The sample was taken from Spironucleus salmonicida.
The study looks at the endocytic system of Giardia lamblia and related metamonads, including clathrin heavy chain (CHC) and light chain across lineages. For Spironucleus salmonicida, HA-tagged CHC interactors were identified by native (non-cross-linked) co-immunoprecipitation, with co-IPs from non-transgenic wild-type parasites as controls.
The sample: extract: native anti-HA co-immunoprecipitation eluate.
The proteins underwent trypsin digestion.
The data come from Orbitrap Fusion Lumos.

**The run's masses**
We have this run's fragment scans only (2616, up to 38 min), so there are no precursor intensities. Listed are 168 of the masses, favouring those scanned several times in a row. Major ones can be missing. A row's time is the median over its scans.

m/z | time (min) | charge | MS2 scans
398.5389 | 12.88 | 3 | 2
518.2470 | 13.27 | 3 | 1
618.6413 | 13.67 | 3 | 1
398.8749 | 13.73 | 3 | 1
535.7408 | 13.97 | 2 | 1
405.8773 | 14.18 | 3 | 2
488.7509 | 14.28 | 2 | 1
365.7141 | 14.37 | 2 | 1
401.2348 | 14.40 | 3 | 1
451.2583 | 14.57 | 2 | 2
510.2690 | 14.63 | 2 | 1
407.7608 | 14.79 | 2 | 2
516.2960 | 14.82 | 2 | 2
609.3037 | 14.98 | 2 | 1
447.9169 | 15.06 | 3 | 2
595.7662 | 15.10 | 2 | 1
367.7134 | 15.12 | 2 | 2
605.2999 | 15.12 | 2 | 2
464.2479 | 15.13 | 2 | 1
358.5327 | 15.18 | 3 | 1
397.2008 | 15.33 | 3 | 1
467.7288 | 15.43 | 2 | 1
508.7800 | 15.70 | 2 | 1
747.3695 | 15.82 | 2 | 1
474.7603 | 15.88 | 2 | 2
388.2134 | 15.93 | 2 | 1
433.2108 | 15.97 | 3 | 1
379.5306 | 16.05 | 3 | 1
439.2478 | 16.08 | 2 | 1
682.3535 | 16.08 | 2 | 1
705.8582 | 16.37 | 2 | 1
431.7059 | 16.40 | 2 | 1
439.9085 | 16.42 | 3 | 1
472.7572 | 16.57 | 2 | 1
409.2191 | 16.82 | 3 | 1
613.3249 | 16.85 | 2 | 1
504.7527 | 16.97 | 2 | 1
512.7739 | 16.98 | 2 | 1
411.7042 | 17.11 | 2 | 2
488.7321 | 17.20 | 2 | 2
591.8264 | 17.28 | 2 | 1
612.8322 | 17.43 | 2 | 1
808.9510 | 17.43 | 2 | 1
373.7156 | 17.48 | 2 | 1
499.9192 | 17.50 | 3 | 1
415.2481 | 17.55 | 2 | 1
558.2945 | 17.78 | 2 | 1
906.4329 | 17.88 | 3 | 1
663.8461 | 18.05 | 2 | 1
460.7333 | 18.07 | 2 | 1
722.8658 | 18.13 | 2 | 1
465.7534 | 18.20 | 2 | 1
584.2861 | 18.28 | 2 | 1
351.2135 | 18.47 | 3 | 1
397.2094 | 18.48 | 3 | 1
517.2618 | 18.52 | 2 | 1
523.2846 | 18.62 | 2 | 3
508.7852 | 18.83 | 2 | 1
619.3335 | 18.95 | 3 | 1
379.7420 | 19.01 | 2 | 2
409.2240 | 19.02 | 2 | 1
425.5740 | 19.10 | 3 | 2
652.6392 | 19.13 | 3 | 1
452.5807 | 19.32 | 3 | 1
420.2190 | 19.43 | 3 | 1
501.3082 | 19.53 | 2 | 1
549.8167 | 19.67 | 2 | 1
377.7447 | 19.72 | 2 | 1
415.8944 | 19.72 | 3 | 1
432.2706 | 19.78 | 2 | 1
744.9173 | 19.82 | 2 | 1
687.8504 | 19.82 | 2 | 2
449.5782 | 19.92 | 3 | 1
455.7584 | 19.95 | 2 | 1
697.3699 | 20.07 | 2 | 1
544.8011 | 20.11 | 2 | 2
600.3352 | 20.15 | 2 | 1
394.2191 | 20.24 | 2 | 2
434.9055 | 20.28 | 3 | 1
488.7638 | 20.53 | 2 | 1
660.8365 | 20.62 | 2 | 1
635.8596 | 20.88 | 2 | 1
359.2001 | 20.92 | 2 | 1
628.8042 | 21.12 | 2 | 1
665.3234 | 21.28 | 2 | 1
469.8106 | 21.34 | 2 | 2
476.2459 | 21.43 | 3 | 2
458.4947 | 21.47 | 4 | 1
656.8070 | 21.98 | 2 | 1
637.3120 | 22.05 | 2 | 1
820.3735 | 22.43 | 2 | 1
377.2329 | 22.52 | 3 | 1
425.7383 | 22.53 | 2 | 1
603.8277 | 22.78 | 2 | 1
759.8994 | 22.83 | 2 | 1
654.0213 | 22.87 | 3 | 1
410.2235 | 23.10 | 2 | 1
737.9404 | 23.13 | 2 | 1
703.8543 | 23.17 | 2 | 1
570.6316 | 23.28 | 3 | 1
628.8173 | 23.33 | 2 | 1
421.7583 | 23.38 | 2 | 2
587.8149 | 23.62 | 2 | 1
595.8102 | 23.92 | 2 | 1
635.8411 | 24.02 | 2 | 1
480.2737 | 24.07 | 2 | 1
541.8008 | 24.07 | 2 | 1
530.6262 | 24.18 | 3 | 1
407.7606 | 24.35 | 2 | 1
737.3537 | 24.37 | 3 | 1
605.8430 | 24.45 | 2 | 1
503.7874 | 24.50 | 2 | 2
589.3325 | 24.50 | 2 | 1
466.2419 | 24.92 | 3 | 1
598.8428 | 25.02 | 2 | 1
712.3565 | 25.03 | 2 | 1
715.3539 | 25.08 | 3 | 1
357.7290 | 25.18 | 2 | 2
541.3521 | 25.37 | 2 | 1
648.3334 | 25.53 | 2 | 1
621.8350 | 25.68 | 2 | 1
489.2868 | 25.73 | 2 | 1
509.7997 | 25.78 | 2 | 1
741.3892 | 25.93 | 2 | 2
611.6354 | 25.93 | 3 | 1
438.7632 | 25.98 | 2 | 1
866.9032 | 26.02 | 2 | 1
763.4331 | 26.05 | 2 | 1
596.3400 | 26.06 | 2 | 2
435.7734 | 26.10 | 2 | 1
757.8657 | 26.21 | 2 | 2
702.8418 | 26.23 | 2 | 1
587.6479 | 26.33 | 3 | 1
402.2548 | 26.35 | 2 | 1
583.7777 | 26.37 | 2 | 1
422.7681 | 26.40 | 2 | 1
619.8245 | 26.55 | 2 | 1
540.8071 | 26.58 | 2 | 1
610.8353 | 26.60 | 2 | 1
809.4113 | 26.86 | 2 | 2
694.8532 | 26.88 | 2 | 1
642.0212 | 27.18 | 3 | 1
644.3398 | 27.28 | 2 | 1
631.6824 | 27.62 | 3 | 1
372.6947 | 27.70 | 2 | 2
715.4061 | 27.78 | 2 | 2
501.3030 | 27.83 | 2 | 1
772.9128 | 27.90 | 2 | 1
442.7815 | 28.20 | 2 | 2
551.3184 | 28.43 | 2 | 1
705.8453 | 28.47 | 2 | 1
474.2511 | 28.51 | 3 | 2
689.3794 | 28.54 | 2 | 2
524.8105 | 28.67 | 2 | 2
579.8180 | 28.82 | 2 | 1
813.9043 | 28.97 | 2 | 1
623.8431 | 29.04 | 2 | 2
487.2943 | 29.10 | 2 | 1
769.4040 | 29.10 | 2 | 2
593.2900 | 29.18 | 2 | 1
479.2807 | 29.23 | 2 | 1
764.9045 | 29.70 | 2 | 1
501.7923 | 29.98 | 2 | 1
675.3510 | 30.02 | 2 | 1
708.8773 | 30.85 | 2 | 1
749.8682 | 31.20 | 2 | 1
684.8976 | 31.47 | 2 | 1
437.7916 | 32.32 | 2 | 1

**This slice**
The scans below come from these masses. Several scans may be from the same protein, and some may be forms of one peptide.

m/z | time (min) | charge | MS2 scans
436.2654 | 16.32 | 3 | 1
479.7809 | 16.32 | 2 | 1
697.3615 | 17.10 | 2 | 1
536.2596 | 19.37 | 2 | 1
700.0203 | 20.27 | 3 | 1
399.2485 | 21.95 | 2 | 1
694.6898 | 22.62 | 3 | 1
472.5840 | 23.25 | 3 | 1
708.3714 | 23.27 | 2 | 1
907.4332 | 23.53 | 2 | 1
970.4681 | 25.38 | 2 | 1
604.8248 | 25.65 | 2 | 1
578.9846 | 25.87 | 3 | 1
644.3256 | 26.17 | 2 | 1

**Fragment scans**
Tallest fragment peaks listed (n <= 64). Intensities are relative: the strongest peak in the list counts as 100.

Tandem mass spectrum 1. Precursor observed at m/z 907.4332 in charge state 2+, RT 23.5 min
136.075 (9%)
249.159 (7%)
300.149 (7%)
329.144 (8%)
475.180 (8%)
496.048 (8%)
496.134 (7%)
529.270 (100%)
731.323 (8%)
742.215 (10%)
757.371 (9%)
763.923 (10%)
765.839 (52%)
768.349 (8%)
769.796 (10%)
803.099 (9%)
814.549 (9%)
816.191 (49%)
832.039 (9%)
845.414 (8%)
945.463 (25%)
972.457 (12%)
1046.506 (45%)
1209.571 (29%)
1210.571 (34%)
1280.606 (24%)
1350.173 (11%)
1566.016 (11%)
Peak labels: 136.075 = imm Y; 249.159 = a2+; 329.144 = internal-QEA; 529.270 = y4+; 731.323 = y6+; 768.349 = b6+; 945.463 = y8+; 1046.506 = y9+; 1209.571 = y10+; 1210.571 = y10+ isotope; 1280.606 = y11+
Call: YIQEAYTTLSDPQER
How sure: probable
Protein: Chaperone protein DnaJ (SS50377_17010, V6LGB2)

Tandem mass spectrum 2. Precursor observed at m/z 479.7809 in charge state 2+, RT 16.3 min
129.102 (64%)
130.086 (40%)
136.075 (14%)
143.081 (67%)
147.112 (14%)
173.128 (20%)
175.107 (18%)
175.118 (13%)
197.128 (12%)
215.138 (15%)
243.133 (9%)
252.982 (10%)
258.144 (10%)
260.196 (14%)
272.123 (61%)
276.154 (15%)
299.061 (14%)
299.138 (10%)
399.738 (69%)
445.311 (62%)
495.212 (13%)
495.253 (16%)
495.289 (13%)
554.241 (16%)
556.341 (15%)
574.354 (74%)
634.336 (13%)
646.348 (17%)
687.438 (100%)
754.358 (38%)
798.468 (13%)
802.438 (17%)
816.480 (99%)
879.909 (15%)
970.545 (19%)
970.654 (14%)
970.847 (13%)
Peak labels: 129.102 = y1-H2O+; 130.086 = y1-NH3+; 143.081 = b2+; 147.112 = y1+; 215.138 = internal-EL-CO; 243.133 = internal-EL; 260.196 = y2+; 272.123 = b3+; 399.738 = y7-H2O++; 445.311 = y4+; 556.341 = y5-H2O+; 574.354 = y5+; 687.438 = y6+; 798.468 = y7-H2O+; 816.480 = y7+
Call: AAELEGKLK
How sure: secure
Protein: Hsp88-like protein (SS50377_12298, V6LTM7)

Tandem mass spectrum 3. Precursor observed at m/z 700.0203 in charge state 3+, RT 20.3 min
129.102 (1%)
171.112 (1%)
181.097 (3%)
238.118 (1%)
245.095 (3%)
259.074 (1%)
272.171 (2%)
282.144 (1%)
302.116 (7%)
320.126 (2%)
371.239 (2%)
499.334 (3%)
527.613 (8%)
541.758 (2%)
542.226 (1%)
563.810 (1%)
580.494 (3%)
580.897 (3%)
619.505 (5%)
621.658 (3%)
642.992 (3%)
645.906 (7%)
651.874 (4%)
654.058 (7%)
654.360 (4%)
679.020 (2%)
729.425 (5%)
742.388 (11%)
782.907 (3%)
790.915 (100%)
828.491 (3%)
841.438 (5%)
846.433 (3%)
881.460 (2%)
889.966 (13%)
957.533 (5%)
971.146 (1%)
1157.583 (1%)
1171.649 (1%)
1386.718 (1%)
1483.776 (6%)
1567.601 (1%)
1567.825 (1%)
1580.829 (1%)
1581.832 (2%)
Peak labels: 245.095 = internal-M(+15.99)P; 272.171 = y2+; 282.144 = internal-PPS; 302.116 = b3-H2O+; 320.126 = b3+; 371.239 = y3+; 499.334 = y4+; 729.425 = y6+; 742.388 = y13++; 790.915 = y14++; 828.491 = y7+; 841.438 = y15++; 889.966 = y16++; 957.533 = y8+; 1386.718 = y12+; 1483.776 = y13+; 1580.829 = y14+
Call: ATM(+15.99)PTPPSENVEVTEKVPR
How sure: secure
Protein: Hsp88-like protein (SS50377_12298, V6LTM7)

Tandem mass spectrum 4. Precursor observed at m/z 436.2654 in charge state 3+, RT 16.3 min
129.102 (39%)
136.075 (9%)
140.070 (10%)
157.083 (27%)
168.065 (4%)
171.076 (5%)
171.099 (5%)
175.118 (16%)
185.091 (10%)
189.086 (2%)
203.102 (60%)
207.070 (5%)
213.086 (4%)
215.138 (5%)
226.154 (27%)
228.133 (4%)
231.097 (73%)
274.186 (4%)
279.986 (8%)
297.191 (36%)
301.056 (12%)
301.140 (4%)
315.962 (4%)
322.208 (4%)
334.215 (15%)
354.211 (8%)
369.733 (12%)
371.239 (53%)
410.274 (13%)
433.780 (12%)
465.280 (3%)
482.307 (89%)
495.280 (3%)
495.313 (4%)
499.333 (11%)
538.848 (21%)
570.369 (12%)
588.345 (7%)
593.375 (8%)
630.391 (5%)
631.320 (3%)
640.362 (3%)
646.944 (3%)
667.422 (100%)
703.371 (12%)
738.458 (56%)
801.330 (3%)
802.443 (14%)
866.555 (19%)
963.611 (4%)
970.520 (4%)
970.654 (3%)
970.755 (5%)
Peak labels: 175.118 = y1+; 203.102 = a2+; 213.086 = b2-H2O+; 226.154 = internal-PK; 231.097 = b2+; 274.186 = y2+; 297.191 = internal-PKA; 334.215 = y6++; 354.211 = y3-NH3+; 369.733 = y7++; 371.239 = y3+; 410.274 = internal-LPKA; 433.780 = y8++; 465.280 = internal-PKAPA; 482.307 = y9++; 499.333 = y4+; 538.848 = y10++; 570.369 = y5+; 593.375 = internal-PKAPAK; 640.362 = b6+; 667.422 = y6+; 738.458 = y7+; 866.555 = y8+; 963.611 = y9+
Call: TELPKAPAKPVR
How sure: secure
Protein: Hsp88-like protein (SS50377_12298, V6LTM7)

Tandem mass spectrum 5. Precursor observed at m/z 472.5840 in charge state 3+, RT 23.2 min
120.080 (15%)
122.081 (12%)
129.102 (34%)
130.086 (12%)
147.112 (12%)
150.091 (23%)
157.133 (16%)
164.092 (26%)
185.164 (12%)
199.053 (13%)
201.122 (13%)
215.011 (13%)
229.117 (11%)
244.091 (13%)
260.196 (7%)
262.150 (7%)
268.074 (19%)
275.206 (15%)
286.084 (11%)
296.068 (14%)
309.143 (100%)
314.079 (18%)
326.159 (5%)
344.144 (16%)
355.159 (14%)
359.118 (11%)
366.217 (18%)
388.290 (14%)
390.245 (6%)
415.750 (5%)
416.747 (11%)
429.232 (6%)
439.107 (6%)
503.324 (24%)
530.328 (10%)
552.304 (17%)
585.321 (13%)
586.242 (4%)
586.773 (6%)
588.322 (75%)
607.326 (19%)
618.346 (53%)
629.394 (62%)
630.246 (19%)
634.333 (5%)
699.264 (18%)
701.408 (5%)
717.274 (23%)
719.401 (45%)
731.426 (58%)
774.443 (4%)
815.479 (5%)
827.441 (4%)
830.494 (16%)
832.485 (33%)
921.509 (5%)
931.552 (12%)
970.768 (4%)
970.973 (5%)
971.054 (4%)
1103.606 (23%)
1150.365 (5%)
Peak labels: 129.102 = y1-H2O+; 130.086 = y1-NH3+; 147.112 = y1+; 275.206 = y2+; 344.144 = internal-LDD; 359.118 = internal-DQD; 366.217 = y6++; 388.290 = y3+; 415.750 = y7++; 585.321 = y10-NH3++; 586.242 = b5+; 618.346 = y5+; 731.426 = y6+; 830.494 = y7+
Call: NDQDLVLDDIKK
How sure: secure
Protein: Hsp88-like protein (SS50377_12298, V6LTM7)
Probable second peptide in the scan: IAQGDVLTDLKSR [z=3] - 262.150 = y2+; 390.245 = y3+; 503.324 = y4+; 719.401 = y6+; 832.485 = y7+; 931.552 = y8+; 1103.606 = y10+

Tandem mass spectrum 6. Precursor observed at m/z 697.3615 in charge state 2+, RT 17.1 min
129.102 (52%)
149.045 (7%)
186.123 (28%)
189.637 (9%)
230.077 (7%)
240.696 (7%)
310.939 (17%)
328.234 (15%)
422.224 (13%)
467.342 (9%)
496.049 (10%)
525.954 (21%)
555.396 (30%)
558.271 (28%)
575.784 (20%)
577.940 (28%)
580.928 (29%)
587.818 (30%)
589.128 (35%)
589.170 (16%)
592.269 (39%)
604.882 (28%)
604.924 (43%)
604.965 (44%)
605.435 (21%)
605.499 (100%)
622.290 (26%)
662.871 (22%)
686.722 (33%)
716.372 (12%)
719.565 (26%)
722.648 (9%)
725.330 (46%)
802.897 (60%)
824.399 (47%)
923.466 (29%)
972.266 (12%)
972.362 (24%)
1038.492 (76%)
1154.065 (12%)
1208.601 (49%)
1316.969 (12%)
Peak labels: 129.102 = y1-H2O+; 186.123 = b2+; 422.224 = y4+; 725.330 = y7+; 824.399 = y8+; 923.466 = y9+; 1038.492 = y10+; 1208.601 = y12+
Call: GKGIDVVTSDTSSK
How sure: probable
Protein: Hsp88-like protein (SS50377_12298, V6LTM7)

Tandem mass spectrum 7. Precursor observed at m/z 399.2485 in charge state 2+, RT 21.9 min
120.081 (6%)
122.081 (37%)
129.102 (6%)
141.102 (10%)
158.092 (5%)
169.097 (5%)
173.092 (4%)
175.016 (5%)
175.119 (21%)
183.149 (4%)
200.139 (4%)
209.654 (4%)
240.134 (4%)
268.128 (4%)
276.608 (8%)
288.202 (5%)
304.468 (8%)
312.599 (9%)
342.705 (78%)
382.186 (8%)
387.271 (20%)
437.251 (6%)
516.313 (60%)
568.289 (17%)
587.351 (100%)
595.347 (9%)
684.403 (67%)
Peak labels: 141.102 = internal-PA-CO; 158.092 = y1-NH3+; 169.097 = internal-PA; 175.119 = y1+; 183.149 = a2+; 288.202 = y2+; 342.705 = y6++; 387.271 = y3+; 516.313 = y4+; 587.351 = y5+; 684.403 = y6+
Call: LPAEVLR
How sure: secure
Protein: Chaperone protein DnaJ (SS50377_17010, V6LGB2)

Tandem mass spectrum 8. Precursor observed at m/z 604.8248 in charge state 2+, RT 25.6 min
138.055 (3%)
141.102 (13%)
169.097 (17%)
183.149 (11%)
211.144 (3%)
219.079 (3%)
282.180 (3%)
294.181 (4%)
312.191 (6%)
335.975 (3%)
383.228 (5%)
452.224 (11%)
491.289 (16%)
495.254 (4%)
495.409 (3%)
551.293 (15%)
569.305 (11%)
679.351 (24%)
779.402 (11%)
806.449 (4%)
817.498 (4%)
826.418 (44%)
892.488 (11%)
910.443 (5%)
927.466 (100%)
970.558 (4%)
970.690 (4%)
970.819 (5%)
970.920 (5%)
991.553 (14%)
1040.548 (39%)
Peak labels: 141.102 = a2+; 169.097 = b2+; 183.149 = internal-PI-CO; 211.144 = internal-PI; 282.180 = b3+; 294.181 = internal-PIT-H2O; 312.191 = internal-PIT; 383.228 = b4+; 452.224 = y3+; 551.293 = y4+; 569.305 = y9++; 679.351 = y5+; 826.418 = y6+; 910.443 = y7-NH3+; 927.466 = y7+; 1040.548 = y8+
Call: APITFQVYNR
How sure: secure
Protein: Hsp88-like protein (SS50377_12298, V6LTM7)

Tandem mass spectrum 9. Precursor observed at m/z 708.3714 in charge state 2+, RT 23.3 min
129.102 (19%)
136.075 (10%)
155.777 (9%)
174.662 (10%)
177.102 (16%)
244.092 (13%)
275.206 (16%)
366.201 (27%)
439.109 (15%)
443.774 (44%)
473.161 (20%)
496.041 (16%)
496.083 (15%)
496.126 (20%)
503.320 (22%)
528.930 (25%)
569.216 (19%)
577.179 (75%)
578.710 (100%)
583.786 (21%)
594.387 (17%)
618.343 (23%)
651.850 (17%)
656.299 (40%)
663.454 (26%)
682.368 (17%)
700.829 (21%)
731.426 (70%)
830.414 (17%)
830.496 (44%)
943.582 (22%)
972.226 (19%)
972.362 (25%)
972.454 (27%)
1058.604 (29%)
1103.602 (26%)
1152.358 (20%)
The same neutral mass as scan 5, in a different charge state and at about the same time. Recurring here: scan 5's y2+, y5+, y6+ and y7+.
Peak labels: 129.102 = y1-H2O+; 275.206 = y2+; 473.161 = b4+; 503.320 = y4+; 569.216 = b5-NH3+; 618.343 = y5+; 731.426 = y6+; 830.496 = y7+; 943.582 = y8+; 1058.604 = y9+
Call: NDQDLVLDDIKK
How sure: secure
Protein: Hsp88-like protein (SS50377_12298, V6LTM7)

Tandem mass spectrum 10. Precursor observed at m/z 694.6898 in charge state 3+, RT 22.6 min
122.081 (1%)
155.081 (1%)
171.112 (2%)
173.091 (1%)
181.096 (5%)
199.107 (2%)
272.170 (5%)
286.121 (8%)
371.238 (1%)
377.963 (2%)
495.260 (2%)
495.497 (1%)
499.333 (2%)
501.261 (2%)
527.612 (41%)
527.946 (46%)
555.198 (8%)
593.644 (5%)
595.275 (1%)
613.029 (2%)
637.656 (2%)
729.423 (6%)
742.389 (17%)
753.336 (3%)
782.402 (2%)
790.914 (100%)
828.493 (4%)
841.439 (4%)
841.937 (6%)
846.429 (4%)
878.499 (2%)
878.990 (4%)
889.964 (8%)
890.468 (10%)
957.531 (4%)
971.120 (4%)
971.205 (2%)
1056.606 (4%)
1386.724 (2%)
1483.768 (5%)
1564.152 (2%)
Relative to scan 3, this peptide measures about 15.99 Da lighter. Recurring here: that scan's y7+, y8+, y12+, y13+, y13++, y14++, y15++ and y16++.
Peak labels: 155.081 = b2-H2O+; 171.112 = internal-PT-CO; 173.091 = b2+; 181.096 = internal-PT-H2O; 199.107 = internal-PT; 272.170 = y2+; 286.121 = b3-H2O+; 371.238 = y3+; 499.333 = y4+; 593.644 = y16+++; 729.423 = y6+; 742.389 = y13++; 782.402 = y14-NH3++; 790.914 = y14++; 828.493 = y7+; 841.439 = y15++; 841.937 = y15++ isotope; 889.964 = y16++; 890.468 = y16++ isotope; 957.531 = y8+; 1056.606 = y9+; 1386.724 = y12+; 1483.768 = y13+
Call: ATMPTPPSENVEVTEKVPR
How sure: secure
Protein: Hsp88-like protein (SS50377_12298, V6LTM7)

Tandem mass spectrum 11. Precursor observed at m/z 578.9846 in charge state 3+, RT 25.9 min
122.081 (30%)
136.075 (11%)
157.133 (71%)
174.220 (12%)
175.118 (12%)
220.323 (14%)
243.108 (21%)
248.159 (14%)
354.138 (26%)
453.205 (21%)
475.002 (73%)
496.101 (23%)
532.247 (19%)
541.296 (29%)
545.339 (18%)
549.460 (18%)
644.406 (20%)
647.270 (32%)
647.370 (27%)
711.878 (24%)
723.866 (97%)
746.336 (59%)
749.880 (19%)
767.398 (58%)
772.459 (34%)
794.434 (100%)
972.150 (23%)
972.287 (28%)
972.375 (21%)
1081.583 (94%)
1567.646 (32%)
Peak labels: 157.133 = a2+; 248.159 = y2+; 541.296 = y10++; 647.370 = y6+; 711.878 = y13++; 767.398 = y14-NH3++; 794.434 = y7+; 1081.583 = y10+
Call: AIQNQVSSIFGDKVTK
How sure: probable
Protein: Hsp88-like protein (SS50377_12298, V6LTM7)

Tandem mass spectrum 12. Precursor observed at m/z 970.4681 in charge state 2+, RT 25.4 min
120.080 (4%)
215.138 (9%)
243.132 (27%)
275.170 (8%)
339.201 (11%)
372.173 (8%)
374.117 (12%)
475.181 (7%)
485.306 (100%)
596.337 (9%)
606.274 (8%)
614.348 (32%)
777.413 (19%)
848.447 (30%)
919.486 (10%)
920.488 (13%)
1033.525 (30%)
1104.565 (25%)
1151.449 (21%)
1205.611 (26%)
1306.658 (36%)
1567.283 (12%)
Peak labels: 120.080 = imm F; 215.138 = a2+; 243.132 = b2+; 275.170 = y2+; 339.201 = internal-PLQ; 372.173 = b3+; 374.117 = internal-EED; 485.306 = y4+; 596.337 = y5-H2O+; 614.348 = y5+; 777.413 = y6+; 848.447 = y7+; 919.486 = y8+; 1033.525 = y9+; 1104.565 = y10+; 1205.611 = y11+; 1306.658 = y12+
Call: IEEDFTTANAAYEPLQK
How sure: secure
Protein: Hsp88-like protein (SS50377_12298, V6LTM7)

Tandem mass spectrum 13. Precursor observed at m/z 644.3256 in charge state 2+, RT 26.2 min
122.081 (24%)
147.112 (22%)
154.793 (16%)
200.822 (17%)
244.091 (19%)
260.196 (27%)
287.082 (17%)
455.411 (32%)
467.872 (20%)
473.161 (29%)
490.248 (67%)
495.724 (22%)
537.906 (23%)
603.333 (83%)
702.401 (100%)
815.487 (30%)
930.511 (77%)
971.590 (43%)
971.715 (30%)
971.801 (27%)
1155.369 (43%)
Relative to scan 9, this peptide measures about 128.09 Da lighter. Recurring here: scan 9's b4+. Shifted by that mass: scan 9's y2+ to 147.112 (y1+ here), y5+ to 490.248 (y4+ here), y6+ to 603.333 (y5+ here), y7+ to 702.401 (y6+ here), y8+ to 815.487 (y7+ here).
Peak labels: 147.112 = y1+; 244.091 = internal-DQ; 260.196 = y2+; 473.161 = b4+; 490.248 = y4+; 603.333 = y5+; 702.401 = y6+; 815.487 = y7+; 930.511 = y8+
Call: NDQDLVLDDIK
How sure: secure
Protein: Hsp88-like protein (SS50377_12298, V6LTM7)

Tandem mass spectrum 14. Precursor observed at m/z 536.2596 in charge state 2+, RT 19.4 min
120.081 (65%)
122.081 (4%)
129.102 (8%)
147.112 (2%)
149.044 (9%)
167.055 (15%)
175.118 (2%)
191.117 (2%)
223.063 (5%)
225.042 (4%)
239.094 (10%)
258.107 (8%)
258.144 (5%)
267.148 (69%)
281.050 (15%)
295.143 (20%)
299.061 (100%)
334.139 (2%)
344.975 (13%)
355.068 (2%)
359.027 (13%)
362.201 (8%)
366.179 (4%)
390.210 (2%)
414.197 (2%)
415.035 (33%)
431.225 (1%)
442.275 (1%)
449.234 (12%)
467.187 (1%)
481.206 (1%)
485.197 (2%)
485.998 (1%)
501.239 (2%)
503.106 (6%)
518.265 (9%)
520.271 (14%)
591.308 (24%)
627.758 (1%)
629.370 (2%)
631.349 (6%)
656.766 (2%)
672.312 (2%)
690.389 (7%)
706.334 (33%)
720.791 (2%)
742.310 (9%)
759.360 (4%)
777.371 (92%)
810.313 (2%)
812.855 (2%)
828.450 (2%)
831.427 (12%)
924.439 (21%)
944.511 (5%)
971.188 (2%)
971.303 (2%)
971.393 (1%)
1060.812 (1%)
Peak labels: 120.081 = imm F; 129.102 = y1-H2O+; 147.112 = y1+; 258.107 = internal-ADA; 258.144 = y2-NH3+; 267.148 = a2+; 295.143 = b2+; 334.139 = internal-FAD; 362.201 = y3+; 366.179 = b3+; 431.225 = y4-H2O+; 449.234 = y4+; 481.206 = b4+; 520.271 = y5+; 591.308 = y6+; 706.334 = y7+; 759.360 = y8-H2O+; 777.371 = y8+; 924.439 = y9+
Call: FFADAASSQK
How sure: secure
Protein: Hsp88-like protein (SS50377_12298, V6LTM7)

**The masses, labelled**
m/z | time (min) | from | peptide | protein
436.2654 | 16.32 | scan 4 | TELPKAPAKPVR | Hsp88-like protein (V6LTM7)
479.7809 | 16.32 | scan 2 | AAELEGKLK | Hsp88-like protein (V6LTM7)
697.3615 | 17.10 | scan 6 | GKGIDVVTSDTSSK | Hsp88-like protein (V6LTM7)
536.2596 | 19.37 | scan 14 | FFADAASSQK | Hsp88-like protein (V6LTM7)
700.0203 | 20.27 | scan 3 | ATM(+15.99)PTPPSENVEVTEKVPR | Hsp88-like protein (V6LTM7)
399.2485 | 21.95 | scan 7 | LPAEVLR | Chaperone protein DnaJ (V6LGB2)
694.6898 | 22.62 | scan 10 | ATMPTPPSENVEVTEKVPR | Hsp88-like protein (V6LTM7)
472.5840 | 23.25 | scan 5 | NDQDLVLDDIKK | Hsp88-like protein (V6LTM7)
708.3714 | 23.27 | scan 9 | NDQDLVLDDIKK | Hsp88-like protein (V6LTM7)
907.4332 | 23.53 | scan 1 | YIQEAYTTLSDPQER | Chaperone protein DnaJ (V6LGB2)
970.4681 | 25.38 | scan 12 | IEEDFTTANAAYEPLQK | Hsp88-like protein (V6LTM7)
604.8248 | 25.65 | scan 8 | APITFQVYNR | Hsp88-like protein (V6LTM7)
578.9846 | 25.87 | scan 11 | AIQNQVSSIFGDKVTK | Hsp88-like protein (V6LTM7)
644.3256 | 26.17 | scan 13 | NDQDLVLDDIK | Hsp88-like protein (V6LTM7)

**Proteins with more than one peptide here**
- Scans 1 and 7: 2 peptides of Chaperone protein DnaJ (SS50377_17010, V6LGB2). These scans cover residues 61-75 and 311-317 of its 538 residues.
- Scans 2, 3, 4, 5, 6, 8, 9, 10, 11, 12, 13 and 14: 10 peptides of Hsp88-like protein (SS50377_12298, V6LTM7). These scans cover residues 20-33, 47-56, 357-372, 412-421, 522-533, 554-570, 584-614 and 719-727 of its 852 residues.